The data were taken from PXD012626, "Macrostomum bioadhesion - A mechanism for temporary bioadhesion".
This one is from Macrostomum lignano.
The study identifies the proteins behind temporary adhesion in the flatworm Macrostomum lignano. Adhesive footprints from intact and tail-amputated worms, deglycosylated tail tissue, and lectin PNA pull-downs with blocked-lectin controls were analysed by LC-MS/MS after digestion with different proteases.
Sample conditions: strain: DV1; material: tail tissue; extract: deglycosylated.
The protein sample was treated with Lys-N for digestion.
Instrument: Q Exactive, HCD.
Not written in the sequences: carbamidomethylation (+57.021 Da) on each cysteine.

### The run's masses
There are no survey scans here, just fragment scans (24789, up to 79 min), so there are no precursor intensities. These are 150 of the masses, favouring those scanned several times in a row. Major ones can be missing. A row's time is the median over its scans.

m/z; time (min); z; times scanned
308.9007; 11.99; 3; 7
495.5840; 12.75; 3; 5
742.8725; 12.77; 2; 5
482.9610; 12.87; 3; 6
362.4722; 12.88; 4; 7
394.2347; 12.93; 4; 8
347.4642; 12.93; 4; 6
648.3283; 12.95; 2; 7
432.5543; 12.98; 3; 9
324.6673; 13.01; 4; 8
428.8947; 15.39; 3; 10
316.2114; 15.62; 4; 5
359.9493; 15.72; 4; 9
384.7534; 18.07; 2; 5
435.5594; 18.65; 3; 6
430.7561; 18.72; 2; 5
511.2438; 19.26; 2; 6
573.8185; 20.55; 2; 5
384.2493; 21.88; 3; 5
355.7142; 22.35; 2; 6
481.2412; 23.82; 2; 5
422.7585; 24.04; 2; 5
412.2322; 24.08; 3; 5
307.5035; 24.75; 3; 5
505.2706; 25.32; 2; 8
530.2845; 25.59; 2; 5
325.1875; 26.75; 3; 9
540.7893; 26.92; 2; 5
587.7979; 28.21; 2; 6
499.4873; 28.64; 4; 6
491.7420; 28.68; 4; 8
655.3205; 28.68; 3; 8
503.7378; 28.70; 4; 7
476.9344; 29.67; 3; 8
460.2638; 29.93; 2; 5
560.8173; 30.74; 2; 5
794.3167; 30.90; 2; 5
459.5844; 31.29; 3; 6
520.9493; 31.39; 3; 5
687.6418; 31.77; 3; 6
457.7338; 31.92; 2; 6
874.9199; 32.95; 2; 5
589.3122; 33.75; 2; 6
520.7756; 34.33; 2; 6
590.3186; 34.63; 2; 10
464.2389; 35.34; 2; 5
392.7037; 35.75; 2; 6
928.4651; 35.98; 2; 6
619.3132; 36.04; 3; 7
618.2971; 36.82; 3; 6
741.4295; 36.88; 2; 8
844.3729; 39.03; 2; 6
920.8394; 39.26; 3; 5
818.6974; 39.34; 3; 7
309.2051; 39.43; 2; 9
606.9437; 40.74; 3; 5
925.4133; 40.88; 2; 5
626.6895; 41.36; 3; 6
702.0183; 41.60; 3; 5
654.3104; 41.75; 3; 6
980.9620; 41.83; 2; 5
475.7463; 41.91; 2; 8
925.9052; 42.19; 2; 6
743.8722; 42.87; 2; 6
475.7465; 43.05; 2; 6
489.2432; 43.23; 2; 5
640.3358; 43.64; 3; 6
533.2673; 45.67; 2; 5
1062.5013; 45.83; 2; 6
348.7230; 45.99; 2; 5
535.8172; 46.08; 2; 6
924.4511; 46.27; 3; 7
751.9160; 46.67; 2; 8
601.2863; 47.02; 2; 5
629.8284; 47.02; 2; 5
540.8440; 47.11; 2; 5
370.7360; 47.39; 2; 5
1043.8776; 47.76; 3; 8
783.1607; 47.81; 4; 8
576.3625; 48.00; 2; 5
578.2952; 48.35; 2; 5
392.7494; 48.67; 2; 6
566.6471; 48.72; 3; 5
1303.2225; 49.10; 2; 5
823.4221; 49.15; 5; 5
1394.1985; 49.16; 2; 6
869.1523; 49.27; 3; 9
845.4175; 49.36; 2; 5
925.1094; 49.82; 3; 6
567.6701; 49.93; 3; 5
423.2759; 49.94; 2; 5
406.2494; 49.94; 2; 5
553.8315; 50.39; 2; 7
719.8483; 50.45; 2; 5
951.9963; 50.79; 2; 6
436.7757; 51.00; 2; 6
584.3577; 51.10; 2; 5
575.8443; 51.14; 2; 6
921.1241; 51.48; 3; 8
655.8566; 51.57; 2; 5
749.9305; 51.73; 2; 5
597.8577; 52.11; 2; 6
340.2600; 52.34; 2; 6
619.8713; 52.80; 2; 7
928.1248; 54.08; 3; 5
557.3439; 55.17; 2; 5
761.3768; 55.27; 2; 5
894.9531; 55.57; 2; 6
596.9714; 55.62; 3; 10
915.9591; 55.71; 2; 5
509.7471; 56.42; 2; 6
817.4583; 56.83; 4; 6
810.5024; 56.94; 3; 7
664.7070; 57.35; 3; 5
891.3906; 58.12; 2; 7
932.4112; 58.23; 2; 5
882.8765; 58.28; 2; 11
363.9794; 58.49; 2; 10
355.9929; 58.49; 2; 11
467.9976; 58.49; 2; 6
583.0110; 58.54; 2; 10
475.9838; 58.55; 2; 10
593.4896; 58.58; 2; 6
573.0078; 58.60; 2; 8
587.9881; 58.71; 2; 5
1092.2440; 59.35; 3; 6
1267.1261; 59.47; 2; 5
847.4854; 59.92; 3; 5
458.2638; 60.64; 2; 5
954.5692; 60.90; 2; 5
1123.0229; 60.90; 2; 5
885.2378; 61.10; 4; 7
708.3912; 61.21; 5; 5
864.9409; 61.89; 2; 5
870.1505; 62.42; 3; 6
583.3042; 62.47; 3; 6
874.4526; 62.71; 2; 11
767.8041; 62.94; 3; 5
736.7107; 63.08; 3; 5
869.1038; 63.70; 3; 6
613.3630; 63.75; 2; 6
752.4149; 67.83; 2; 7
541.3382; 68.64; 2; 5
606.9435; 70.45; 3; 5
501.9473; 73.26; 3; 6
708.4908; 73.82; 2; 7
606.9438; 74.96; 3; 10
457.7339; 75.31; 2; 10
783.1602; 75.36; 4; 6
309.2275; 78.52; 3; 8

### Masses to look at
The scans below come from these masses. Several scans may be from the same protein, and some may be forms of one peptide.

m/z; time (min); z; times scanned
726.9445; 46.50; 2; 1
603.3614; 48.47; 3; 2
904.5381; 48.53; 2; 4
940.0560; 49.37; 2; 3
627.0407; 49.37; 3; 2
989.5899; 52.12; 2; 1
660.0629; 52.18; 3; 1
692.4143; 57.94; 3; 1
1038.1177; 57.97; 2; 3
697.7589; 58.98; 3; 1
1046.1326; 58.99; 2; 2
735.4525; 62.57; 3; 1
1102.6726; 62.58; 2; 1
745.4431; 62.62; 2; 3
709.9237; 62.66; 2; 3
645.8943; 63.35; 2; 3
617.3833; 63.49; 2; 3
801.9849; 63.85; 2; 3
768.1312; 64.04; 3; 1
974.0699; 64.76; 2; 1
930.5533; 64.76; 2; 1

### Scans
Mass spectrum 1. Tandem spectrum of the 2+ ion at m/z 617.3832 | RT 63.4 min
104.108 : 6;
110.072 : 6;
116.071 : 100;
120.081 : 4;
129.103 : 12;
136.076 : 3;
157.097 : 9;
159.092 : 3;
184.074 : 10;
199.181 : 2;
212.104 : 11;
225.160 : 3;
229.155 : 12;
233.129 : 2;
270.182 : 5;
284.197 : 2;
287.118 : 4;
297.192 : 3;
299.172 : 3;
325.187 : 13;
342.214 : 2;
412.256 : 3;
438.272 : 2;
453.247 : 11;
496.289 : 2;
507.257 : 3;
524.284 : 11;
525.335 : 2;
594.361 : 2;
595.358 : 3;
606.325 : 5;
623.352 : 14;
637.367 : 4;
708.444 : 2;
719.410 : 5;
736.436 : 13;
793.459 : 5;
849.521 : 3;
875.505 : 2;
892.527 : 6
Labelled peaks: 116.07 y1 +P | 229.16 y2 +L | 157.10 b2 +GV | 270.18 b3 +L | 594.36 b6 +PNI | 793.46 b8 +QA | 892.53 b9 +V | 875.51 b9-NH3 | 129.10 a2 | 212.10 internal-PN | 284.20 internal-AVL | 299.17 internal-QAV | 325.19 internal-LPN | 412.26 internal-IQAV | 438.27 internal-LPNI | 453.25 internal-PNIQ | 524.28 internal-PNIQA | 623.35 internal-PNIQAV
Proposed peptide: GVLPNIQAVLLP [near certain, 99%]

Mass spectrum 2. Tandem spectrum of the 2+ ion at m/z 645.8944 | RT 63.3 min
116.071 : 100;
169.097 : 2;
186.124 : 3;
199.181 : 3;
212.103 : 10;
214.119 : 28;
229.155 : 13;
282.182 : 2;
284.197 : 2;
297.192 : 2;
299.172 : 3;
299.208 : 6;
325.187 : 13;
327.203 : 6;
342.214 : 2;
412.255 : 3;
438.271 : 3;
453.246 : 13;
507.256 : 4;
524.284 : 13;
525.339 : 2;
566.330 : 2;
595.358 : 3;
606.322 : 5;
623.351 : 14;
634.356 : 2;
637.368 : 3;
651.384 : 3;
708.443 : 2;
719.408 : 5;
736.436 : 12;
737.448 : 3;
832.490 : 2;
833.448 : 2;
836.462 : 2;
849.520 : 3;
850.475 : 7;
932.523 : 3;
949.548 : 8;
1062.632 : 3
Relative to scan 1, the neutral mass is about 57.02 Da heavier. Recurring here: that scan's y1 and y2. Moved by the same mass: scan 1's b2 to 214.12 (b3 here), b3 to 327.20 (b4 here), b6 to 651.38 (b7 here), b8 to 850.48 (b9 here), b9 to 949.55 (b10 here).
Labelled peaks: 116.07 y1 +P | 229.16 y2 +L | 214.12 b3 +GGV | 327.20 b4 +L | 651.38 b7 +PNI | 850.48 b9 +QA | 949.55 b10 +V | 1062.63 b11 +L | 634.36 b7-NH3 | 833.45 b9-NH3 | 932.52 b10-NH3 | 186.12 a3 | 299.21 a4 | 212.10 internal-PN | 284.20 internal-AVL | 299.17 internal-QAV | 325.19 internal-LPN | 412.26 internal-IQAV | 438.27 internal-LPNI | 453.25 internal-PNIQ | 524.28 internal-PNIQA | 623.35 internal-PNIQAV
Proposed peptide: GGVLPNIQAVLLP [near certain, 99%]

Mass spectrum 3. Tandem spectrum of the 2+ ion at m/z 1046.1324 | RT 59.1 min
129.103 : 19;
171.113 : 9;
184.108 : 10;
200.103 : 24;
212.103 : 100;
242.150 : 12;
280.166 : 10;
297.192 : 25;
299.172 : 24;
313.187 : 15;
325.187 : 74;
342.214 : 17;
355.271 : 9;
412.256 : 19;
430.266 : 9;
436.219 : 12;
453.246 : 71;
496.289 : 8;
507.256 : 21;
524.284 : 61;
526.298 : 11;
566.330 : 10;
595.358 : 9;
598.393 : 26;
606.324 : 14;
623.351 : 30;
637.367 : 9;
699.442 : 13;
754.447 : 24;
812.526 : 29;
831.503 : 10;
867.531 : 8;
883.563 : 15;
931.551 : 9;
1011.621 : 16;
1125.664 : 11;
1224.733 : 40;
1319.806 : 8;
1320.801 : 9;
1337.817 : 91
Labelled peaks: 430.27 y4 | 754.45 y7 +PNI | 867.53 y8 +L | 355.27 b3 +KLL | 598.39 b6 +SGV | 699.44 b7 +T | 812.53 b8 +I | 883.56 b9 +A | 1011.62 b10 +Q | 1125.66 b12 +GG | 1224.73 b13 +V | 1337.82 b14 +L | 831.50 b17²⁺ +PNI | 412.26 y4-H2O | 1319.81 b14-H2O | 1320.80 b14-NH3 | 299.17 internal-QAV | 313.19 internal-IAQ | 325.19 internal-LPN | 453.25 internal-PNIQ | 524.28 internal-PNIQA | 623.35 internal-PNIQAV
Proposed peptide: KLLSGVTIAQGGVLPNIQAVL [near certain, 99%]

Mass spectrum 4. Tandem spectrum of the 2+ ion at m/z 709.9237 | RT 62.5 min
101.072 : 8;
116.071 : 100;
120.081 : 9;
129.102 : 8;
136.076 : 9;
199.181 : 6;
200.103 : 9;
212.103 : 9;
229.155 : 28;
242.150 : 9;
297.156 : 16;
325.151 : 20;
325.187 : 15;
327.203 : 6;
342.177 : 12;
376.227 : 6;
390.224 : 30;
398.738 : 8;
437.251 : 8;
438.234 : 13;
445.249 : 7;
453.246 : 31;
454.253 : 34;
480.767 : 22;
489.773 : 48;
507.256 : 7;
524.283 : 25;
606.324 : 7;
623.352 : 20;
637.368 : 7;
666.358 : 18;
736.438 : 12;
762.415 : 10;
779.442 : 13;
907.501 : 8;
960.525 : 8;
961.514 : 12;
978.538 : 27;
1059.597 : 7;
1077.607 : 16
Compared with scan 2, the neutral mass is about 128.06 Da heavier. The peaks in common include scan 2's y1 and y2. Shifted by that mass: scan 2's b3 to 342.18 (b4 here), b7 to 779.44 (b8 here), b9 to 978.54 (b10 here), b10 to 1077.61 (b11 here).
Labelled peaks: 116.07 y1 +P | 229.16 y2 +L | 342.18 b4 | 666.36 b7 +LPN | 779.44 b8 +I | 907.50 b9 +Q | 978.54 b10 +A | 1077.61 b11 +V | 325.15 b4-NH3 | 437.25 b5-H2O | 438.23 b5-NH3 | 762.42 b8-NH3 | 960.53 b10-H2O | 961.51 b10-NH3 | 1059.60 b11-H2O | 101.07 a1 | 200.10 internal-QA | 212.10 internal-PN | 242.15 internal-IQ | 325.19 internal-LPN | 327.20 internal-GGVL | 453.25 internal-PNIQ | 524.28 internal-PNIQA | 623.35 internal-PNIQAV
Proposed peptide: QGGVLPNIQAVLLP [near certain, 99%]

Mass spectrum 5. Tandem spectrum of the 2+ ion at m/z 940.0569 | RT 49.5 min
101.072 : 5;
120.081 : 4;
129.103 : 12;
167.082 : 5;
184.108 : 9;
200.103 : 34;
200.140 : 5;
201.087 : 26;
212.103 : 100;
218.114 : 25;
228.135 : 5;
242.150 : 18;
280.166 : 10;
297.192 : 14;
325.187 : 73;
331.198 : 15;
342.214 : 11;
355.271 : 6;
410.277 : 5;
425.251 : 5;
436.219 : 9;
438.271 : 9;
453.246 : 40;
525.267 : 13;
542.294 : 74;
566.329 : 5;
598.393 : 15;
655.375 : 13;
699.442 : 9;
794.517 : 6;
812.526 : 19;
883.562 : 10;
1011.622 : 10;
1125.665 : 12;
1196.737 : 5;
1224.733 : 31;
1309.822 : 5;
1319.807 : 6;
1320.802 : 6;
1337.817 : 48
Relative to scan 3, the neutral mass is about 212.15 Da lighter. Recurring here: that scan's b6, b7, b8, b9, b10, b12, b13 and b14. Moved by the same mass: that scan's y4 to 218.11 (y2 here), y7 to 542.29 (y5 here), y8 to 655.38 (y6 here).
Labelled peaks: 218.11 y2 +QA | 331.20 y3 +I | 542.29 y5 +PN | 655.38 y6 +L | 355.27 b3 +KLL | 598.39 b6 +SGV | 699.44 b7 +T | 812.53 b8 +I | 883.56 b9 +A | 1011.62 b10 +Q | 1125.67 b12 +GG | 1224.73 b13 +V | 1337.82 b14 +L | 200.10 y2-H2O | 201.09 y2-NH3 | 525.27 y5-NH3 | 794.52 b8-H2O | 1319.81 b14-H2O | 1320.80 b14-NH3 | 1196.74 a13 | 1309.82 a14 | 184.11 internal-PN-CO | 200.14 internal-NI-CO | 212.10 internal-PN | 228.14 internal-NI | 242.15 internal-IQ | 325.19 internal-LPN | 438.27 internal-LPNI | 453.25 internal-PNIQ | 101.07 Imm-Q
Proposed peptide: KLLSGVTIAQGGVLPNIQA [near certain, 99%]

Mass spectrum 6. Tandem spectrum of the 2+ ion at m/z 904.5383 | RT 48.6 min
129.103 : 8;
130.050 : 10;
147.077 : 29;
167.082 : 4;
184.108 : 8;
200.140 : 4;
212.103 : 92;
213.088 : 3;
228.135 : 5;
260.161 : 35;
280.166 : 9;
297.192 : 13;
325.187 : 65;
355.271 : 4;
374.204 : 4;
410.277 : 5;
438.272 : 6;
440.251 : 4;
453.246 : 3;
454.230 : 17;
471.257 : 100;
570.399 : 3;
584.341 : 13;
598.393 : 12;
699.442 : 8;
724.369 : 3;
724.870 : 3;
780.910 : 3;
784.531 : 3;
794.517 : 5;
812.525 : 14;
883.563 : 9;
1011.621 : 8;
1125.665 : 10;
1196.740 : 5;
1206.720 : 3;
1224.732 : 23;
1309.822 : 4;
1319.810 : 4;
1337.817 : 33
Against scan 5, this peptide measures about 71.04 Da lighter. Shared peaks include scan 5's b6, b7, b8, b9, b10, b12, b13 and b14. Moved by the same mass: that scan's y2 to 147.08 (y1 here), y3 to 260.16 (y2 here), y5 to 471.26 (y4 here), y6 to 584.34 (y5 here).
Labelled peaks: 147.08 y1 +Q | 260.16 y2 +I | 374.20 y3 +N | 471.26 y4 +P | 584.34 y5 +L | 355.27 b3 +KLL | 598.39 b6 +SGV | 699.44 b7 +T | 812.53 b8 +I | 883.56 b9 +A | 1011.62 b10 +Q | 1125.67 b12 +GG | 1224.73 b13 +V | 1337.82 b14 +L | 130.05 y1-NH3 | 453.25 y4-H2O | 454.23 y4-NH3 | 794.52 b8-H2O | 1206.72 b13-H2O | 1319.81 b14-H2O | 570.40 a6 | 784.53 a8 | 1196.74 a13 | 1309.82 a14 | 184.11 internal-PN-CO | 200.14 internal-NI-CO | 212.10 internal-PN | 228.14 internal-NI | 325.19 internal-LPN | 438.27 internal-LPNI
Proposed peptide: KLLSGVTIAQGGVLPNIQ [near certain, 99%]

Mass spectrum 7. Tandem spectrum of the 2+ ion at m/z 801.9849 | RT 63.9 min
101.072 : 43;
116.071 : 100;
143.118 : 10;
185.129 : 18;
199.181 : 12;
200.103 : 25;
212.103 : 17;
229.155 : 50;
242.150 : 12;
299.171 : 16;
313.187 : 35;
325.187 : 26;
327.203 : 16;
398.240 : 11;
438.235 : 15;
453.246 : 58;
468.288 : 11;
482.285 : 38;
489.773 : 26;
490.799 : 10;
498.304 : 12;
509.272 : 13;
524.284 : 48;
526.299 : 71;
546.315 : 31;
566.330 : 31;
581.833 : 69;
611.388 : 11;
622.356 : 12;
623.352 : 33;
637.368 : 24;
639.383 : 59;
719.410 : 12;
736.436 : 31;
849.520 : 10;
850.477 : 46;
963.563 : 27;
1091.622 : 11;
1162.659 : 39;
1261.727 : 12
Relative to scan 4, the neutral mass is about 184.12 Da heavier. Recurring here: scan 4's y1 and y2. Moved by the same mass: scan 4's b4 to 526.30 (b6 here), b7 to 850.48 (b9 here), b8 to 963.56 (b10 here), b9 to 1091.62 (b11 here), b10 to 1162.66 (b12 here).
Labelled peaks: 116.07 y1 +P | 229.16 y2 +L | 185.13 b2 +IA | 313.19 b3 +Q | 526.30 b6 +GGV | 639.38 b7 +L | 736.44 b8 +P | 850.48 b9 +N | 963.56 b10 +I | 1091.62 b11 +Q | 1162.66 b12 +A | 1261.73 b13 +V | 509.27 b6-NH3 | 622.36 b7-NH3 | 719.41 b8-NH3 | 498.30 a6 | 611.39 a7 | 200.10 internal-AQ | 212.10 internal-PN | 242.15 internal-IQ | 299.17 internal-QAV | 325.19 internal-LPN | 327.20 internal-GGVL | 453.25 internal-PNIQ | 524.28 internal-PNIQA | 623.35 internal-PNIQAV | 101.07 Imm-Q
Proposed peptide: IAQGGVLPNIQAVLLP [near certain, 99%]

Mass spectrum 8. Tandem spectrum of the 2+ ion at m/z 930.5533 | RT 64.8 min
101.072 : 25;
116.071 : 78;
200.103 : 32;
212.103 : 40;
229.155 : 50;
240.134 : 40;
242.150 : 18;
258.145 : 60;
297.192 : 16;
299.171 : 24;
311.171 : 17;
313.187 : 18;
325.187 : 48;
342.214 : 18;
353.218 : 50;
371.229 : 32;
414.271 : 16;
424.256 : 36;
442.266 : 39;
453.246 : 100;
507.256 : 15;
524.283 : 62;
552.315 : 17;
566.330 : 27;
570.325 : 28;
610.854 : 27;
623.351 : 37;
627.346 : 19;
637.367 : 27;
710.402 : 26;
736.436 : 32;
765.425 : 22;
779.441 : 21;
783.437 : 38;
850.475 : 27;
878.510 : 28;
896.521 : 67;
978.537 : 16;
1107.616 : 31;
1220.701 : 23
Against scan 7, this peptide measures about 257.14 Da heavier. Recurring here: scan 7's y1 and y2. Moved by the same mass: that scan's b2 to 442.27 (b5 here), b3 to 570.33 (b6 here), b6 to 783.44 (b9 here), b7 to 896.52 (b10 here), b9 to 1107.62 (b12 here).
Labelled peaks: 116.07 y1 +P | 229.16 y2 +L | 258.15 b3 +GVT | 371.23 b4 +I | 442.27 b5 +A | 570.33 b6 +Q | 627.35 b7 +G | 783.44 b9 +GV | 896.52 b10 +L | 1107.62 b12 +PN | 1220.70 b13 +I | 240.13 b3-H2O | 353.22 b4-H2O | 424.26 b5-H2O | 552.32 b6-H2O | 765.43 b9-H2O | 878.51 b10-H2O | 414.27 a5 | 200.10 internal-AQ | 212.10 internal-PN | 242.15 internal-IQ | 299.17 internal-QAV | 313.19 internal-IAQ | 325.19 internal-LPN | 453.25 internal-PNIQ | 524.28 internal-PNIQA | 623.35 internal-PNIQAV | 101.07 Imm-Q
Proposed peptide: GVTIAQGGVLPNIQAVLLP [near certain, 99%]

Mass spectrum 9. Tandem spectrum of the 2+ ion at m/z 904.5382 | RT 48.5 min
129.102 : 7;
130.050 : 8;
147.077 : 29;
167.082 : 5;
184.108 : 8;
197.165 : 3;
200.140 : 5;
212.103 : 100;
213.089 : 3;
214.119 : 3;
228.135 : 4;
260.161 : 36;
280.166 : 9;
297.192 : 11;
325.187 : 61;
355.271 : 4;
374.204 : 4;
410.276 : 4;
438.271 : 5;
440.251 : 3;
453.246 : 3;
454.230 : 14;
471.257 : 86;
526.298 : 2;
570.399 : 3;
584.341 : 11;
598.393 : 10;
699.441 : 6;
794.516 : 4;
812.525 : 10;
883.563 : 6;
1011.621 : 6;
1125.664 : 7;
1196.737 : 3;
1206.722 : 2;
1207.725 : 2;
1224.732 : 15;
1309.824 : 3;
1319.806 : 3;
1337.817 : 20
The same precursor as scan 6 and at about the same time. Recurring here: scan 6's b12, b13, b14, y1, y2, y3, y4 and y5.
Labelled peaks: 147.08 y1 +Q | 260.16 y2 +I | 374.20 y3 +N | 471.26 y4 +P | 584.34 y5 +L | 355.27 b3 +KLL | 598.39 b6 +SGV | 699.44 b7 +T | 812.53 b8 +I | 883.56 b9 +A | 1011.62 b10 +Q | 1125.66 b12 +GG | 1224.73 b13 +V | 1337.82 b14 +L | 130.05 y1-NH3 | 453.25 y4-H2O | 454.23 y4-NH3 | 794.52 b8-H2O | 1206.72 b13-H2O | 1319.81 b14-H2O | 570.40 a6 | 1196.74 a13 | 1309.82 a14 | 184.11 internal-PN-CO | 200.14 internal-NI-CO | 212.10 internal-PN | 214.12 internal-GGV | 228.14 internal-NI | 325.19 internal-LPN | 438.27 internal-LPNI | 1207.73 b13-H2O+i
Proposed peptide: KLLSGVTIAQGGVLPNIQ [near certain, 99%]

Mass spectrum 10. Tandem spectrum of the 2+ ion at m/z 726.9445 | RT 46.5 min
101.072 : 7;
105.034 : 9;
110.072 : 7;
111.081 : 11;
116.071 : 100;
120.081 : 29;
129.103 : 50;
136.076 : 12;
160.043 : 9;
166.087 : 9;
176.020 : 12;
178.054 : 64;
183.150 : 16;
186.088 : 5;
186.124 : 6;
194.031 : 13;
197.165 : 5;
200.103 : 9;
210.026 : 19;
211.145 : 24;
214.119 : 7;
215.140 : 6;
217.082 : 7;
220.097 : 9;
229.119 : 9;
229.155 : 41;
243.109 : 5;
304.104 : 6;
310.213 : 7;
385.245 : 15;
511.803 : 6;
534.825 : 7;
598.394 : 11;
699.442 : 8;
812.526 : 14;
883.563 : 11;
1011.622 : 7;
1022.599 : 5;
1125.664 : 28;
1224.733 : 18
Compared with scan 9, this peptide measures about 355.19 Da lighter. The peaks in common include scan 9's b6, b7, b8, b9, b10, b12 and b13. Shifted by that mass: scan 9's y4 to 116.07 (y1 here), y5 to 229.16 (y2 here).
Labelled peaks: 116.07 y1 +P | 229.16 y2 +L | 385.25 y4 +GV | 598.39 b6 | 699.44 b7 +T | 812.53 b8 +I | 883.56 b9 +A | 1011.62 b10 +Q | 534.83 b11²⁺ +G | 1125.66 b12 +G | 1224.73 b13 +V | 211.15 y2-H2O | 310.21 y3-H2O | 186.09 internal-QG | 200.10 internal-AQ | 214.12 internal-GGV | 215.14 internal-TI | 243.11 internal-QGG | 101.07 Imm-Q
Proposed peptide: KLLSGVTIAQGGVLP [near certain, 99%]

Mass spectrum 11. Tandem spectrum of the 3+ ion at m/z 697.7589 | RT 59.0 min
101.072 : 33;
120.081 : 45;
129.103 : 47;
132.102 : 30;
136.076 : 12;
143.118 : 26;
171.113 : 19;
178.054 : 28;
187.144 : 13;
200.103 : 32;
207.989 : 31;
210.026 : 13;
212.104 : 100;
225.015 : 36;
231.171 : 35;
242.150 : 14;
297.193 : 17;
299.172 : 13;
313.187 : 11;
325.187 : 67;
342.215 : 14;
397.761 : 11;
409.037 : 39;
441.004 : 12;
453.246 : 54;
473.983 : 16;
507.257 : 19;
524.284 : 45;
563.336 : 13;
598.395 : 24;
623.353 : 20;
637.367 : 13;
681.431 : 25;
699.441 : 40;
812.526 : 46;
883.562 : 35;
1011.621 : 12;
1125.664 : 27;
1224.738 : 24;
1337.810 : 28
Same neutral mass as scan 3, in a different charge state and at about the same time. Recurring here: that scan's b6, b7, b8, b9, b10, b12, b13 and b14.
Labelled peaks: 132.10 y1 +L | 231.17 y2 +V | 598.40 b6 | 699.44 b7 +T | 812.53 b8 +I | 883.56 b9 +A | 1011.62 b10 +Q | 1125.66 b12 +GG | 563.34 b12²⁺ | 1224.74 b13 +V | 1337.81 b14 +L | 681.43 b7-H2O | 397.76 b8-H2O²⁺ | 299.17 internal-QAV | 313.19 internal-IAQ | 325.19 internal-LPN | 453.25 internal-PNIQ | 524.28 internal-PNIQA | 623.35 internal-PNIQAV | 101.07 Imm-Q
Proposed peptide: KLLSGVTIAQGGVLPNIQAVL [near certain, 99%]

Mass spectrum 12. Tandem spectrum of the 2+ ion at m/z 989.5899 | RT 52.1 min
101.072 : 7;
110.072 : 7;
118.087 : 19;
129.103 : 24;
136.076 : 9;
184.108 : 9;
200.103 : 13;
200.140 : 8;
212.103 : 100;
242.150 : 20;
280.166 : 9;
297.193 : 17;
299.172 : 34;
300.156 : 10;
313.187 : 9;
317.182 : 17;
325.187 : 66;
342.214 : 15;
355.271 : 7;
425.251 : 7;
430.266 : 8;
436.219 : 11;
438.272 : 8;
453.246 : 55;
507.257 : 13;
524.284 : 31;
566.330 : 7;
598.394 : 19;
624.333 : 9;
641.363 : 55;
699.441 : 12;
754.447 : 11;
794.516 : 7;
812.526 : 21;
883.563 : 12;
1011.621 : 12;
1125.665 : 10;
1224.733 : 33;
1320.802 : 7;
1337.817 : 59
Relative to scan 5, the neutral mass is about 99.07 Da heavier. The peaks in common include that scan's b6, b7, b8, b9, b10, b12, b13 and b14. Shifted by that mass: scan 5's y2 to 317.18 (y3 here), y3 to 430.27 (y4 here), y5 to 641.36 (y6 here), y6 to 754.45 (y7 here).
Labelled peaks: 118.09 y1 +V | 317.18 y3 +QA | 430.27 y4 +I | 641.36 y6 +PN | 754.45 y7 +L | 355.27 b3 +KLL | 598.39 b6 +SGV | 699.44 b7 +T | 812.53 b8 +I | 883.56 b9 +A | 1011.62 b10 +Q | 1125.67 b12 +GG | 1224.73 b13 +V | 1337.82 b14 +L | 299.17 y3-H2O | 300.16 y3-NH3 | 624.33 y6-NH3 | 794.52 b8-H2O | 1320.80 b14-NH3 | 184.11 internal-PN-CO | 200.10 internal-AQ | 212.10 internal-PN | 242.15 internal-IQ | 313.19 internal-IAQ | 325.19 internal-LPN | 438.27 internal-LPNI | 453.25 internal-PNIQ | 524.28 internal-PNIQA | 101.07 Imm-Q
Proposed peptide: KLLSGVTIAQGGVLPNIQAV [near certain, 99%]

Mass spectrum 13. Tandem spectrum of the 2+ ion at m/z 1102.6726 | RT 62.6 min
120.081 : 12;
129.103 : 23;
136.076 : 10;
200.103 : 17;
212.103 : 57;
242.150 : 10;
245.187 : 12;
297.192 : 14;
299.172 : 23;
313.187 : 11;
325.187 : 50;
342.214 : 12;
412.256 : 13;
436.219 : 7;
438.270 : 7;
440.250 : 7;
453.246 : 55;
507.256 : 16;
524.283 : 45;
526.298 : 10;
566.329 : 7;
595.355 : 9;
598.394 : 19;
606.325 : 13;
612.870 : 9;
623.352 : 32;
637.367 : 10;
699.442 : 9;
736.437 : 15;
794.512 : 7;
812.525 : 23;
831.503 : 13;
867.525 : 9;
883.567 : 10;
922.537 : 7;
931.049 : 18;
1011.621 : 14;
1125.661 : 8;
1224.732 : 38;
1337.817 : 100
Relative to scan 11, the neutral mass is about 113.08 Da heavier. Shared peaks include scan 11's b6, b7, b8, b9, b10, b12, b13 and b14.
Labelled peaks: 245.19 y2 +LL | 867.53 y8 | 598.39 b6 | 699.44 b7 +T | 812.53 b8 +I | 883.57 b9 +A | 1011.62 b10 +Q | 1125.66 b12 +GG | 1224.73 b13 +V | 612.87 b13²⁺ | 1337.82 b14 +L | 831.50 b17²⁺ +PNI | 931.05 b19²⁺ +QA | 794.51 b8-H2O | 922.54 b19-NH3²⁺ | 299.17 internal-QAV | 313.19 internal-IAQ | 325.19 internal-LPN | 412.26 internal-IQAV | 438.27 internal-LPNI | 453.25 internal-PNIQ | 524.28 internal-PNIQA | 623.35 internal-PNIQAV
Proposed peptide: KLLSGVTIAQGGVLPNIQAVLL [near certain, 99%]

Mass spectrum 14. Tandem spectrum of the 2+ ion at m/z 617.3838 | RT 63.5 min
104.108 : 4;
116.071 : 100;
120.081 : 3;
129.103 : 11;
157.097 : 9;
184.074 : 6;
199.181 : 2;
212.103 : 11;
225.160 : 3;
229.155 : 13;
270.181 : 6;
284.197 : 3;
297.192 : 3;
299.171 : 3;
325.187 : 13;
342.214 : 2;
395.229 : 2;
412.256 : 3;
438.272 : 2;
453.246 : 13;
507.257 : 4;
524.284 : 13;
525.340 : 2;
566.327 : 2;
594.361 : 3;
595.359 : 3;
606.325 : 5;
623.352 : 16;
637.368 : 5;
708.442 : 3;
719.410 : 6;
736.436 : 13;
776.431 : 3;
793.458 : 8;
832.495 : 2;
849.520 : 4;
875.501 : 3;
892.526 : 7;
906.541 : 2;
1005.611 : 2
Same precursor as scan 1 and at about the same time. Recurring here: that scan's b2, b3, b6, b8, b9, y1 and y2.
Labelled peaks: 116.07 y1 +P | 229.16 y2 +L | 157.10 b2 +GV | 270.18 b3 +L | 594.36 b6 +PNI | 793.46 b8 +QA | 892.53 b9 +V | 1005.61 b10 +L | 776.43 b8-NH3 | 875.50 b9-NH3 | 129.10 a2 | 212.10 internal-PN | 284.20 internal-AVL | 299.17 internal-QAV | 325.19 internal-LPN | 412.26 internal-IQAV | 438.27 internal-LPNI | 453.25 internal-PNIQ | 524.28 internal-PNIQA | 623.35 internal-PNIQAV
Proposed peptide: GVLPNIQAVLLP [near certain, 99%]

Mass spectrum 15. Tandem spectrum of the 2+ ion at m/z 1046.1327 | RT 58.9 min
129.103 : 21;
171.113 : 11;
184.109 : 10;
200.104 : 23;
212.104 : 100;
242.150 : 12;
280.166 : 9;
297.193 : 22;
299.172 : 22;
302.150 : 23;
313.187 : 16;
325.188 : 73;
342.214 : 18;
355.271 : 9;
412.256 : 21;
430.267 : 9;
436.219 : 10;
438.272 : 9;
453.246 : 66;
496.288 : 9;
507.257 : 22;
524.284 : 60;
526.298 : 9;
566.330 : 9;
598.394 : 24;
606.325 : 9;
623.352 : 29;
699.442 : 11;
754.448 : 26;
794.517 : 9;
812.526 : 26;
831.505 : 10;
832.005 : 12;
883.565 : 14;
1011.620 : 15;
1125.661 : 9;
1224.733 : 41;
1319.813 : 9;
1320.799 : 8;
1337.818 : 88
The same precursor as scan 3 and at about the same time. The peaks in common include that scan's b9, b10, b12, b13, b14, b17²⁺, y4 and y7.
Labelled peaks: 430.27 y4 | 754.45 y7 +PNI | 355.27 b3 +KLL | 598.39 b6 +SGV | 699.44 b7 +T | 812.53 b8 +I | 883.57 b9 +A | 1011.62 b10 +Q | 1125.66 b12 +GG | 1224.73 b13 +V | 1337.82 b14 +L | 831.51 b17²⁺ +PNI | 412.26 y4-H2O | 794.52 b8-H2O | 1319.81 b14-H2O | 1320.80 b14-NH3 | 299.17 internal-QAV | 313.19 internal-IAQ | 325.19 internal-LPN | 438.27 internal-LPNI | 453.25 internal-PNIQ | 524.28 internal-PNIQA | 623.35 internal-PNIQAV | 832.01 b17²⁺+i
Proposed peptide: KLLSGVTIAQGGVLPNIQAVL [near certain, 99%]

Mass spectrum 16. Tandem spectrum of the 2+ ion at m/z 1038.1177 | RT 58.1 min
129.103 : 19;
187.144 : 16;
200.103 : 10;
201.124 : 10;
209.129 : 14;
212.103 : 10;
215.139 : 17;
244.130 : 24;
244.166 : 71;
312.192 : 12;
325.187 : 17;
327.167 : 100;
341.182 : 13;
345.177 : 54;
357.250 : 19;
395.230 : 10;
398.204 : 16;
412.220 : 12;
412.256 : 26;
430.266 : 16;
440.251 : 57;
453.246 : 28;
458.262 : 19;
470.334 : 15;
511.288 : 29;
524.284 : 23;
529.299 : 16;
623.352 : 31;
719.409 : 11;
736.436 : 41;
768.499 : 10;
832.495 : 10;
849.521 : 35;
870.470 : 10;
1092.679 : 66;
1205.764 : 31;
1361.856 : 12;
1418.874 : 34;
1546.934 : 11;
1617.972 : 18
Labelled peaks: 244.17 y2 +PK | 357.25 y3 +L | 470.33 y4 +L | 768.50 y7 +QAV | 1092.68 y10 +PNI | 1205.76 y11 +L | 1361.86 y13 +GV | 1418.87 y14 +G | 1546.93 y15 +Q | 1617.97 y16 +A | 244.13 b3 +SGV | 345.18 b4 +T | 458.26 b5 +I | 529.30 b6 +A | 870.47 b10 | 129.10 y1-H2O | 327.17 b4-H2O | 440.25 b5-H2O | 511.29 b6-H2O | 430.27 a5 | 187.14 internal-TI-CO | 200.10 internal-AQ | 201.12 internal-VT | 212.10 internal-PN | 215.14 internal-TI | 325.19 internal-LPN | 412.26 internal-IQAV | 453.25 internal-PNIQ | 524.28 internal-PNIQA | 623.35 internal-PNIQAV
Proposed peptide: SGVTIAQGGVLPNIQAVLLPK [near certain, 99%]

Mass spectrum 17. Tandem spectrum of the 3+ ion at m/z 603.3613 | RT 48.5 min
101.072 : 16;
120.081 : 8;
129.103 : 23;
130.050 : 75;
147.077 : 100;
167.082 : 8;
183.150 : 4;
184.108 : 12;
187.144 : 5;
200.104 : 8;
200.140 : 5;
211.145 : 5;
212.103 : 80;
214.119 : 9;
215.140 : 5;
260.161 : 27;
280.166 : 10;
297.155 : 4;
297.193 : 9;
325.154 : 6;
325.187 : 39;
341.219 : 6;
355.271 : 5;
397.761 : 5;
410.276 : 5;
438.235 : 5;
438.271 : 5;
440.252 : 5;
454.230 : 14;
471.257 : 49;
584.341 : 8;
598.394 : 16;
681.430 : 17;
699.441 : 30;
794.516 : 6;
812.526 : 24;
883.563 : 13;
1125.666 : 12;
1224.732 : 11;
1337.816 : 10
Same neutral mass as scan 6, at another charge and at about the same time. Shared peaks include scan 6's b9, b12, b13, b14, y1, y2, y4 and y5.
Labelled peaks: 147.08 y1 +Q | 260.16 y2 +I | 471.26 y4 +PN | 584.34 y5 +L | 355.27 b3 +KLL | 598.39 b6 +SGV | 699.44 b7 +T | 812.53 b8 +I | 883.56 b9 +A | 1125.67 b12 +QGG | 1224.73 b13 +V | 1337.82 b14 +L | 130.05 y1-NH3 | 454.23 y4-NH3 | 681.43 b7-H2O | 341.22 b7-H2O²⁺ | 794.52 b8-H2O | 397.76 b8-H2O²⁺ | 183.15 internal-LP-CO | 184.11 internal-PN-CO | 187.14 internal-TI-CO | 200.10 internal-AQ | 211.15 internal-LP | 212.10 internal-PN | 214.12 internal-GGV | 215.14 internal-TI | 325.19 internal-LPN | 438.27 internal-LPNI | 101.07 Imm-Q
Proposed peptide: KLLSGVTIAQGGVLPNIQ [near certain, 99%]

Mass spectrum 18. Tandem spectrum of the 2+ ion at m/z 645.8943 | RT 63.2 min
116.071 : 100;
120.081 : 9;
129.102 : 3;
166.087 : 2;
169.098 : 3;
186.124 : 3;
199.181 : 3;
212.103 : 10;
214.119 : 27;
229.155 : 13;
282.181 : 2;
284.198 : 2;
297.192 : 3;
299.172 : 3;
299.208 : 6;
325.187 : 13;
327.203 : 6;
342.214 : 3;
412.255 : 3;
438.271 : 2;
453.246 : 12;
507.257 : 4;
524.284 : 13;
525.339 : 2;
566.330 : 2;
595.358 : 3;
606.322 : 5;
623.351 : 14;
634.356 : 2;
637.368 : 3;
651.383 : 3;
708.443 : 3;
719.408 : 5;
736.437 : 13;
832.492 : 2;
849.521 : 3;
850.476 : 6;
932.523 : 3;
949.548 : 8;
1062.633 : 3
Same precursor as scan 2 and at about the same time. Recurring here: scan 2's b3, b4, b7, b9, b10, b11, y1 and y2.
Labelled peaks: 116.07 y1 +P | 229.16 y2 +L | 214.12 b3 +GGV | 327.20 b4 +L | 651.38 b7 +PNI | 850.48 b9 +QA | 949.55 b10 +V | 1062.63 b11 +L | 634.36 b7-NH3 | 932.52 b10-NH3 | 186.12 a3 | 299.21 a4 | 212.10 internal-PN | 284.20 internal-AVL | 299.17 internal-QAV | 325.19 internal-LPN | 412.26 internal-IQAV | 438.27 internal-LPNI | 453.25 internal-PNIQ | 524.28 internal-PNIQA | 623.35 internal-PNIQAV
Proposed peptide: GGVLPNIQAVLLP [near certain, 99%]

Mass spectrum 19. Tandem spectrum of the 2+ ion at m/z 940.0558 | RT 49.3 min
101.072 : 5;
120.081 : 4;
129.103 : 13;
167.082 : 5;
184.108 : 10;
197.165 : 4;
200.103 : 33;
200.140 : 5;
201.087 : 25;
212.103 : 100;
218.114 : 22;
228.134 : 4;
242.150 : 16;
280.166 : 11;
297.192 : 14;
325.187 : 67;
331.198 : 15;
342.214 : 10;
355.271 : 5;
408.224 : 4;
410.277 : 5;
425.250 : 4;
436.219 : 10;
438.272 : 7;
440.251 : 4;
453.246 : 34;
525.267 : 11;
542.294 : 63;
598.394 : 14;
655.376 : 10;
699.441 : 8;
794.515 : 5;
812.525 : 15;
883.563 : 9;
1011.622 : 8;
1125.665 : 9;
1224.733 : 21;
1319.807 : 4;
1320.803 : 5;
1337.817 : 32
Same precursor as scan 5 and at about the same time. Recurring here: that scan's b10, b12, b13, b14, y2, y3, y5 and y6.
Labelled peaks: 218.11 y2 +QA | 331.20 y3 +I | 542.29 y5 +PN | 655.38 y6 +L | 355.27 b3 +KLL | 598.39 b6 +SGV | 699.44 b7 +T | 812.53 b8 +I | 883.56 b9 +A | 1011.62 b10 +Q | 1125.67 b12 +GG | 1224.73 b13 +V | 1337.82 b14 +L | 200.10 y2-H2O | 201.09 y2-NH3 | 525.27 y5-NH3 | 794.52 b8-H2O | 1319.81 b14-H2O | 184.11 internal-PN-CO | 200.14 internal-NI-CO | 212.10 internal-PN | 228.13 internal-NI | 242.15 internal-IQ | 325.19 internal-LPN | 438.27 internal-LPNI | 453.25 internal-PNIQ | 101.07 Imm-Q | 1320.80 b14-H2O+i
Proposed peptide: KLLSGVTIAQGGVLPNIQA [near certain, 99%]

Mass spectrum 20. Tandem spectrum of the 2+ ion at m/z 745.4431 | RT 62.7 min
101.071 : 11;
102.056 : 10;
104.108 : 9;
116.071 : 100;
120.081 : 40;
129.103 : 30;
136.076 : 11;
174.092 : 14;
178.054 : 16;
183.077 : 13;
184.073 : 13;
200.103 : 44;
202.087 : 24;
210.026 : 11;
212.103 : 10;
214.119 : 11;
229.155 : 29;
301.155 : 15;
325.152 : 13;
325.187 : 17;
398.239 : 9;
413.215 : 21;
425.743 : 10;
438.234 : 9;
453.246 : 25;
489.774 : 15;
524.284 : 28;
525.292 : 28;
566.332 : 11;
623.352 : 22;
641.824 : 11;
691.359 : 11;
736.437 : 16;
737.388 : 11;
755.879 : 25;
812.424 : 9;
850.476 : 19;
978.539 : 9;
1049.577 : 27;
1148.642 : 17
Against scan 4, this peptide measures about 71.04 Da heavier. The peaks in common include that scan's y1 and y2. Shifted by that mass: that scan's b4 to 413.22 (b5 here), b7 to 737.39 (b8 here), b8 to 850.48 (b9 here), b9 to 978.54 (b10 here), b10 to 1049.58 (b11 here).
Labelled peaks: 116.07 y1 +P | 229.16 y2 +L | 200.10 b2 +AQ | 413.22 b5 +GGV | 623.35 b7 +LP | 737.39 b8 +N | 850.48 b9 +I | 978.54 b10 +Q | 1049.58 b11 +A | 1148.64 b12 +V | 183.08 b2-NH3 | 736.44 parent-H2O²⁺ | 212.10 internal-PN | 214.12 internal-GGV | 325.19 internal-LPN | 453.25 internal-PNIQ | 524.28 internal-PNIQA | 101.07 Imm-Q
Proposed peptide: AQGGVLPNIQAVLLP [near certain, 99%]

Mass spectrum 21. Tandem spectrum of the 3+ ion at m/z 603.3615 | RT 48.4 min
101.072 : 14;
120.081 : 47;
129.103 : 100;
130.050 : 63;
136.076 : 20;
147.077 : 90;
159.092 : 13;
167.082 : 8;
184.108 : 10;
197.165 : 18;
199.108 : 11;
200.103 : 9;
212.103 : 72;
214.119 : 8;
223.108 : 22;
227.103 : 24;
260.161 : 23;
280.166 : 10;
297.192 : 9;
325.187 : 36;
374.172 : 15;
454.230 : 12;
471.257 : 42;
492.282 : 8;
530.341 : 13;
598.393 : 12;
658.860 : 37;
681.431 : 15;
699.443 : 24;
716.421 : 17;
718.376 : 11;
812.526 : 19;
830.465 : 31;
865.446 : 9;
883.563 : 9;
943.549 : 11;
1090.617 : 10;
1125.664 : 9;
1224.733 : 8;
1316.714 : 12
Same precursor as scan 17 and at about the same time. Recurring here: scan 17's b7, b8, b9, b12, b13, y1, y2 and y4.
Labelled peaks: 147.08 y1 +Q | 260.16 y2 +I | 471.26 y4 +PN | 598.39 b6 | 699.44 b7 +T | 812.53 b8 +I | 883.56 b9 +A | 1125.66 b12 +QGG | 1224.73 b13 +V | 130.05 y1-NH3 | 454.23 y4-NH3 | 681.43 b7-H2O | 214.12 internal-GGV | 325.19 internal-LPN | 101.07 Imm-Q
Proposed peptide: KLLSGVTIAQGGVLPNIQ [near certain, 99%]

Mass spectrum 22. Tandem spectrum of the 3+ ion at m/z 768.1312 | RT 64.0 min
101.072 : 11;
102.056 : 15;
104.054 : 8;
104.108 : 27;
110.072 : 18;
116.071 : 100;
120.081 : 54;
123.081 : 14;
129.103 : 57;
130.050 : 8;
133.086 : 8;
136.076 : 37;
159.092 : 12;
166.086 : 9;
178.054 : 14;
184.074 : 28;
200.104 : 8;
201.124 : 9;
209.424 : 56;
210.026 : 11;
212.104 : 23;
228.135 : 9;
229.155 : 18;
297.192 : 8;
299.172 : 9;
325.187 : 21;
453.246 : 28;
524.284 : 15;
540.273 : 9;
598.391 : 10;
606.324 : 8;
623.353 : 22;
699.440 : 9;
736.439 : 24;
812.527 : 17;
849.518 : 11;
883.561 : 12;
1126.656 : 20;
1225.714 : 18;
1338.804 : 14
Compared with scan 13, the neutral mass is about 98.04 Da heavier. Shared peaks include that scan's b6, b7, b8 and b9.
Labelled peaks: 116.07 y1 +P | 229.16 y2 +L | 598.39 b6 | 699.44 b7 +T | 812.53 b8 +I | 883.56 b9 +A | 1126.66 b12 +Q[Deamidated]GG | 1225.71 b13 +V | 1338.80 b14 +L | 299.17 internal-QAV | 325.19 internal-LPN | 453.25 internal-PNIQ | 524.28 internal-PNIQA | 623.35 internal-PNIQAV | 101.07 Imm-Q
Proposed peptide: KLLSGVTIAQ[Deamidated]GGVLPNIQAVLLP [very likely, 85%]

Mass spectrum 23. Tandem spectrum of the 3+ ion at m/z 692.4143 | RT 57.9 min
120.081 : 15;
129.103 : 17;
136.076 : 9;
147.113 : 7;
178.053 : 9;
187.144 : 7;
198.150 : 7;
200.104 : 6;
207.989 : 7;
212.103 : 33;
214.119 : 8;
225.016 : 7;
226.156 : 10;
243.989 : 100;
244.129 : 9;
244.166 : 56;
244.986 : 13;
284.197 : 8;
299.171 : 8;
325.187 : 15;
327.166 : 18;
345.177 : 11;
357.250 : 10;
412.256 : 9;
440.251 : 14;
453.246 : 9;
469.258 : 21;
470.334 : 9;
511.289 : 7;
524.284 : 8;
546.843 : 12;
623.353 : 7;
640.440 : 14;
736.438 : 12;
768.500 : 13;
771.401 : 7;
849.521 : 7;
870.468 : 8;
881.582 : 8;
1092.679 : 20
Same neutral mass as scan 16, in a different charge state and at about the same time. The peaks in common include scan 16's b3, b4, b10, y2, y3, y4, y7 and y10.
Labelled peaks: 147.11 y1 +K | 244.17 y2 +P | 357.25 y3 +L | 470.33 y4 +L | 640.44 y6 +AV | 768.50 y7 +Q | 881.58 y8 +I | 1092.68 y10 +PN | 546.84 y10²⁺ | 244.13 b3 +SGV | 345.18 b4 +T | 771.40 b9 | 870.47 b10 +V | 129.10 y1-H2O | 226.16 y2-H2O | 327.17 b4-H2O | 440.25 b5-H2O | 511.29 b6-H2O | 214.12 internal-GGV | 284.20 internal-AVL | 299.17 internal-QAV | 325.19 internal-LPN | 412.26 internal-IQAV | 453.25 internal-PNIQ | 524.28 internal-PNIQA | 623.35 internal-PNIQAV
Proposed peptide: SGVTIAQGGVLPNIQAVLLPK [near certain, 99%]

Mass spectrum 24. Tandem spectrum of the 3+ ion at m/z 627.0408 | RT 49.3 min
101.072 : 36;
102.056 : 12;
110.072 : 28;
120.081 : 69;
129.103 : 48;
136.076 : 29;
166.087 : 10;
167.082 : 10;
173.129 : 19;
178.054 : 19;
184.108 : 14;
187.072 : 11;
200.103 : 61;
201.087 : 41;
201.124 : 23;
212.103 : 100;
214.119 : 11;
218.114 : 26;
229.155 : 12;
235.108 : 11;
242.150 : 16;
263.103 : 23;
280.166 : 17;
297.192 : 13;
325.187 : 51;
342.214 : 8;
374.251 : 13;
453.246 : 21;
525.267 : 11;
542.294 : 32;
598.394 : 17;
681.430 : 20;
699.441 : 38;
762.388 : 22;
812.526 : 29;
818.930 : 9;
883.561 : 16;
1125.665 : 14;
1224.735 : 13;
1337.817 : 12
The same neutral mass as scan 5, at another charge and at about the same time. Recurring here: that scan's b7, b8, b9, b12, b13, b14, y2 and y5.
Labelled peaks: 218.11 y2 +QA | 542.29 y5 +PNI | 598.39 b6 | 699.44 b7 +T | 812.53 b8 +I | 883.56 b9 +A | 1125.67 b12 +QGG | 1224.74 b13 +V | 1337.82 b14 +L | 200.10 y2-H2O | 201.09 y2-NH3 | 525.27 y5-NH3 | 681.43 b7-H2O | 214.12 internal-GGV | 325.19 internal-LPN | 453.25 internal-PNIQ | 101.07 Imm-Q
Proposed peptide: KLLSGVTIAQGGVLPNIQA [very likely, 90%]

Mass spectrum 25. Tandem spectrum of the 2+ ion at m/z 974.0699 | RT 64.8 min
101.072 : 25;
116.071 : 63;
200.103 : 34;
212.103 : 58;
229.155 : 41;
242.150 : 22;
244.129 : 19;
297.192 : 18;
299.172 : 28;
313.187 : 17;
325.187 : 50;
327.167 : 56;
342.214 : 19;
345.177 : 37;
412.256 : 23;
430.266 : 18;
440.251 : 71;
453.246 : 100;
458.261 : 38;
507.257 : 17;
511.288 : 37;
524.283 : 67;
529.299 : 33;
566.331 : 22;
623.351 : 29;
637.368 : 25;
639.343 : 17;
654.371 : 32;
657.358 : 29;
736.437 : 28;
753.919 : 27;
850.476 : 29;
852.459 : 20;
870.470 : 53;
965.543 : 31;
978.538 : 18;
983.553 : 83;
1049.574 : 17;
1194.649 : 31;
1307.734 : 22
Relative to scan 8, this peptide measures about 87.03 Da heavier. The peaks in common include scan 8's y1 and y2. Moved by the same mass: that scan's b3 to 345.18 (b4 here), b4 to 458.26 (b5 here), b5 to 529.30 (b6 here), b6 to 657.36 (b7 here), b9 to 870.47 (b10 here).
Labelled peaks: 116.07 y1 +P | 229.16 y2 +L | 244.13 b3 +SGV | 345.18 b4 +T | 458.26 b5 +I | 529.30 b6 +A | 657.36 b7 +Q | 870.47 b10 +GGV | 983.55 b11 +L | 1194.65 b13 +PN | 1307.73 b14 +I | 327.17 b4-H2O | 440.25 b5-H2O | 511.29 b6-H2O | 639.34 b7-H2O | 852.46 b10-H2O | 430.27 a5 | 200.10 internal-AQ | 212.10 internal-PN | 242.15 internal-IQ | 299.17 internal-QAV | 313.19 internal-IAQ | 325.19 internal-LPN | 412.26 internal-IQAV | 453.25 internal-PNIQ | 524.28 internal-PNIQA | 623.35 internal-PNIQAV | 101.07 Imm-Q
Proposed peptide: SGVTIAQGGVLPNIQAVLLP [near certain, 99%]

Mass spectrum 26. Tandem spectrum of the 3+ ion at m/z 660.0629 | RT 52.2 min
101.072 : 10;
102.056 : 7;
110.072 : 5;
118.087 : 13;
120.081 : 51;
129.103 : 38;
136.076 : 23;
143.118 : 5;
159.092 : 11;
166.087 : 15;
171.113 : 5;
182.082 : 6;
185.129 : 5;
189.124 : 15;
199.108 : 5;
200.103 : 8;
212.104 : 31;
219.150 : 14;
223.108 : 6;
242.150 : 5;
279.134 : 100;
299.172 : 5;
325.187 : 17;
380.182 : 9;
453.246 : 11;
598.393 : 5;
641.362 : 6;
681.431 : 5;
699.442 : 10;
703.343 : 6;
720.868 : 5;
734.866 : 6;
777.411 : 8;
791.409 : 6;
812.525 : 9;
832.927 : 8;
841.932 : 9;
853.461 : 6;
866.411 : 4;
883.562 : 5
Same neutral mass as scan 12, in a different charge state and at about the same time. The peaks in common include that scan's b6, b7, b8, b9, y1 and y6.
Labelled peaks: 118.09 y1 +V | 189.12 y2 +A | 641.36 y6 | 598.39 b6 | 699.44 b7 +T | 812.53 b8 +I | 883.56 b9 +A | 171.11 y2-H2O | 299.17 y3-H2O | 681.43 b7-H2O | 101.07 Imm-Q
Proposed peptide: KLLSGVTIAQGGVLPNIQAV [very likely, 90%]

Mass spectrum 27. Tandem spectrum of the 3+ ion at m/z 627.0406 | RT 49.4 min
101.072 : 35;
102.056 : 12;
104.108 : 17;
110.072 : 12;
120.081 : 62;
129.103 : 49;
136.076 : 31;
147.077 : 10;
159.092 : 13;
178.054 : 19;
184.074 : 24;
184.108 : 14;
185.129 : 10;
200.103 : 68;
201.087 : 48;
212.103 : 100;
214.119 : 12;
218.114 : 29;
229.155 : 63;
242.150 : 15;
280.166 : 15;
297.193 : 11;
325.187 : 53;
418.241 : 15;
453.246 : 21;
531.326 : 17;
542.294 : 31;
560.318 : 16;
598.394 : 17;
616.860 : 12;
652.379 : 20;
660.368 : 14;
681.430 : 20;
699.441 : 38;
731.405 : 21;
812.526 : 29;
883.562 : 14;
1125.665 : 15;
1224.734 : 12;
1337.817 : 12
Same precursor as scan 24 and at about the same time. Recurring here: scan 24's b7, b8, b9, b12, b13, b14, y2 and y5.
Labelled peaks: 218.11 y2 +QA | 542.29 y5 +PNI | 598.39 b6 | 699.44 b7 +T | 812.53 b8 +I | 883.56 b9 +A | 1125.67 b12 +QGG | 1224.73 b13 +V | 1337.82 b14 +L | 200.10 y2-H2O | 201.09 y2-NH3 | 681.43 b7-H2O | 214.12 internal-GGV | 325.19 internal-LPN | 453.25 internal-PNIQ | 101.07 Imm-Q
Proposed peptide: KLLSGVTIAQGGVLPNIQA [very likely, 90%]

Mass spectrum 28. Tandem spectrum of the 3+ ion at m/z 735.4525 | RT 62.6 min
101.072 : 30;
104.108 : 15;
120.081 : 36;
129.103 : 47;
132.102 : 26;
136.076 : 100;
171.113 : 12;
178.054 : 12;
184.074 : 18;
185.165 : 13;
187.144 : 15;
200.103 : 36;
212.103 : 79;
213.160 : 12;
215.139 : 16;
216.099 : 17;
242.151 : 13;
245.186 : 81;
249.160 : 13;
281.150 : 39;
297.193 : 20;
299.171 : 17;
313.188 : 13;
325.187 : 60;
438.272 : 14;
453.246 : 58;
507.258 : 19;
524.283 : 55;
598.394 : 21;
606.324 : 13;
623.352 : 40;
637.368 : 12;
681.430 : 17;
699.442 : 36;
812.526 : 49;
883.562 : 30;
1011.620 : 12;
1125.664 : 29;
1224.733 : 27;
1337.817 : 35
The same neutral mass as scan 13, at another charge and at about the same time. Recurring here: scan 13's b7, b8, b9, b10, b12, b13, b14 and y2.
Labelled peaks: 132.10 y1 +L | 245.19 y2 +L | 598.39 b6 | 699.44 b7 +T | 812.53 b8 +I | 883.56 b9 +A | 1011.62 b10 +Q | 1125.66 b12 +GG | 1224.73 b13 +V | 1337.82 b14 +L | 681.43 b7-H2O | 299.17 internal-QAV | 313.19 internal-IAQ | 325.19 internal-LPN | 438.27 internal-LPNI | 453.25 internal-PNIQ | 524.28 internal-PNIQA | 623.35 internal-PNIQAV | 101.07 Imm-Q
Proposed peptide: KLLSGVTIAQGGVLPNIQAVLL [very likely, 90%]

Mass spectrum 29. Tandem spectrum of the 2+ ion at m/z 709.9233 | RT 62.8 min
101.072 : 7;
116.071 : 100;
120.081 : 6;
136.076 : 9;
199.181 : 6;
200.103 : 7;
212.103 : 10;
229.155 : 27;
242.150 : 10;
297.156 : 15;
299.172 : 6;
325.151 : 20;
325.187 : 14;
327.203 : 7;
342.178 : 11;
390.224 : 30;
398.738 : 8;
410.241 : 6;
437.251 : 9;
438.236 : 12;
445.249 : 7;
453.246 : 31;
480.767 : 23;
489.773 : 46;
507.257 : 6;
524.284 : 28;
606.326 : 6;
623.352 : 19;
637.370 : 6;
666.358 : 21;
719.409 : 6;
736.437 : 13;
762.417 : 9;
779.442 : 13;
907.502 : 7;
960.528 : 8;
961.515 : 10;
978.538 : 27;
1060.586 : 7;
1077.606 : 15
Same precursor as scan 4 and at about the same time. The peaks in common include scan 4's b4, b7, b8, b9, b10, b11, y1 and y2.
Labelled peaks: 116.07 y1 +P | 229.16 y2 +L | 342.18 b4 | 666.36 b7 +LPN | 779.44 b8 +I | 907.50 b9 +Q | 978.54 b10 +A | 1077.61 b11 +V | 325.15 b4-NH3 | 437.25 b5-H2O | 438.24 b5-NH3 | 762.42 b8-NH3 | 960.53 b10-H2O | 961.52 b10-NH3 | 1060.59 b11-NH3 | 101.07 a1 | 200.10 internal-QA | 212.10 internal-PN | 242.15 internal-IQ | 299.17 internal-QAV | 325.19 internal-LPN | 327.20 internal-GGVL | 453.25 internal-PNIQ | 524.28 internal-PNIQA | 623.35 internal-PNIQAV
Proposed peptide: QGGVLPNIQAVLLP [near certain, 99%]

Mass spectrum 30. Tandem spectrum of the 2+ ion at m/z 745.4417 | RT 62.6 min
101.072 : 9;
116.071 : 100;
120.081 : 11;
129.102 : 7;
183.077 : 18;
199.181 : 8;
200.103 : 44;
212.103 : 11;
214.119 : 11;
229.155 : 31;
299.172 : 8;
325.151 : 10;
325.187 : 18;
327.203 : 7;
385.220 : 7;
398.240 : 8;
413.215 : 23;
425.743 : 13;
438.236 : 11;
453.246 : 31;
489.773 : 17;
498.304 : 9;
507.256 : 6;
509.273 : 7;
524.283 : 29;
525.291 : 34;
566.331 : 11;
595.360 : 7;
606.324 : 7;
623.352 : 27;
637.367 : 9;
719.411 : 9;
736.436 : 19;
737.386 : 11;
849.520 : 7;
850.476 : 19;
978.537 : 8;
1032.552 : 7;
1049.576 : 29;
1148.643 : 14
Same precursor as scan 20 and at about the same time. Recurring here: that scan's b5, b7, b9, b10, b11, b12, y1 and y2.
Labelled peaks: 116.07 y1 +P | 229.16 y2 +L | 200.10 b2 +AQ | 413.22 b5 +GGV | 623.35 b7 +LP | 850.48 b9 +NI | 978.54 b10 +Q | 1049.58 b11 +A | 1148.64 b12 +V | 183.08 b2-NH3 | 509.27 b6-NH3 | 606.32 b7-NH3 | 1032.55 b11-NH3 | 385.22 a5 | 595.36 a7 | 736.44 parent-H2O²⁺ | 212.10 internal-PN | 214.12 internal-GGV | 299.17 internal-QAV | 325.19 internal-LPN | 327.20 internal-GGVL | 453.25 internal-PNIQ | 524.28 internal-PNIQA | 101.07 Imm-Q
Proposed peptide: AQGGVLPNIQAVLLP [near certain, 99%]

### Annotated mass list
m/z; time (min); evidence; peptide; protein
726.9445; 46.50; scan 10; KLLSGVTIAQGGVLP; Histone H2A (A0A267EPL1)
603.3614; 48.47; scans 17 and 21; KLLSGVTIAQGGVLPNIQ; Histone H2A (A0A267EPL1)
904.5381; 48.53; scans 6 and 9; KLLSGVTIAQGGVLPNIQ; Histone H2A (A0A267EPL1)
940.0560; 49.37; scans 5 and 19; KLLSGVTIAQGGVLPNIQA; Histone H2A (A0A267EPL1)
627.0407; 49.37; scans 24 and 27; KLLSGVTIAQGGVLPNIQA; Histone H2A (A0A267EPL1)
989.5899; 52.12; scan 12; KLLSGVTIAQGGVLPNIQAV; Histone H2A (A0A267EPL1)
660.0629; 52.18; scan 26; KLLSGVTIAQGGVLPNIQAV; Histone H2A (A0A267EPL1)
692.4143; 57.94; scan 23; SGVTIAQGGVLPNIQAVLLPK; Histone H2A (A0A267EPL1)
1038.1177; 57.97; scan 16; SGVTIAQGGVLPNIQAVLLPK; Histone H2A (A0A267EPL1)
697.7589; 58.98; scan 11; KLLSGVTIAQGGVLPNIQAVL; Histone H2A (A0A267EPL1)
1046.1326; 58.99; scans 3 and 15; KLLSGVTIAQGGVLPNIQAVL; Histone H2A (A0A267EPL1)
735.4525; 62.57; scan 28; KLLSGVTIAQGGVLPNIQAVLL; Histone H2A (A0A267EPL1)
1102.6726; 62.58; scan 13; KLLSGVTIAQGGVLPNIQAVLL; Histone H2A (A0A267EPL1)
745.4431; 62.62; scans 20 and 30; AQGGVLPNIQAVLLP; Histone H2A (A0A267EPL1)
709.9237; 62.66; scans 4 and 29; QGGVLPNIQAVLLP; Histone H2A (A0A267EPL1)
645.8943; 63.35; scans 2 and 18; GGVLPNIQAVLLP; Histone H2A (A0A267EPL1)
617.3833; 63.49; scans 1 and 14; GVLPNIQAVLLP; Histone H2A (A0A267EPL1)
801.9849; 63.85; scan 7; IAQGGVLPNIQAVLLP; Histone H2A (A0A267EPL1)
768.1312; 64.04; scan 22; KLLSGVTIAQ[Deamidated]GGVLPNIQAVLLP; Histone H2A (A0A267EPL1)
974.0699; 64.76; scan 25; SGVTIAQGGVLPNIQAVLLP; Histone H2A (A0A267EPL1)
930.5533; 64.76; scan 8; GVTIAQGGVLPNIQAVLLP; Histone H2A (A0A267EPL1)

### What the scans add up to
- Scans 1, 2, 3, 4, 5, 6, 7, 8, 9, 10, 11, 12, 13, 14, 15, 16, 17, 18, 19, 20, 21, 22, 23, 24, 25, 26, 27, 28, 29 and 30: 15 peptides of Histone H2A (BOX15_Mlig006486g1, A0A267EPL1). These scans cover residues 113-136 of its 144 residues.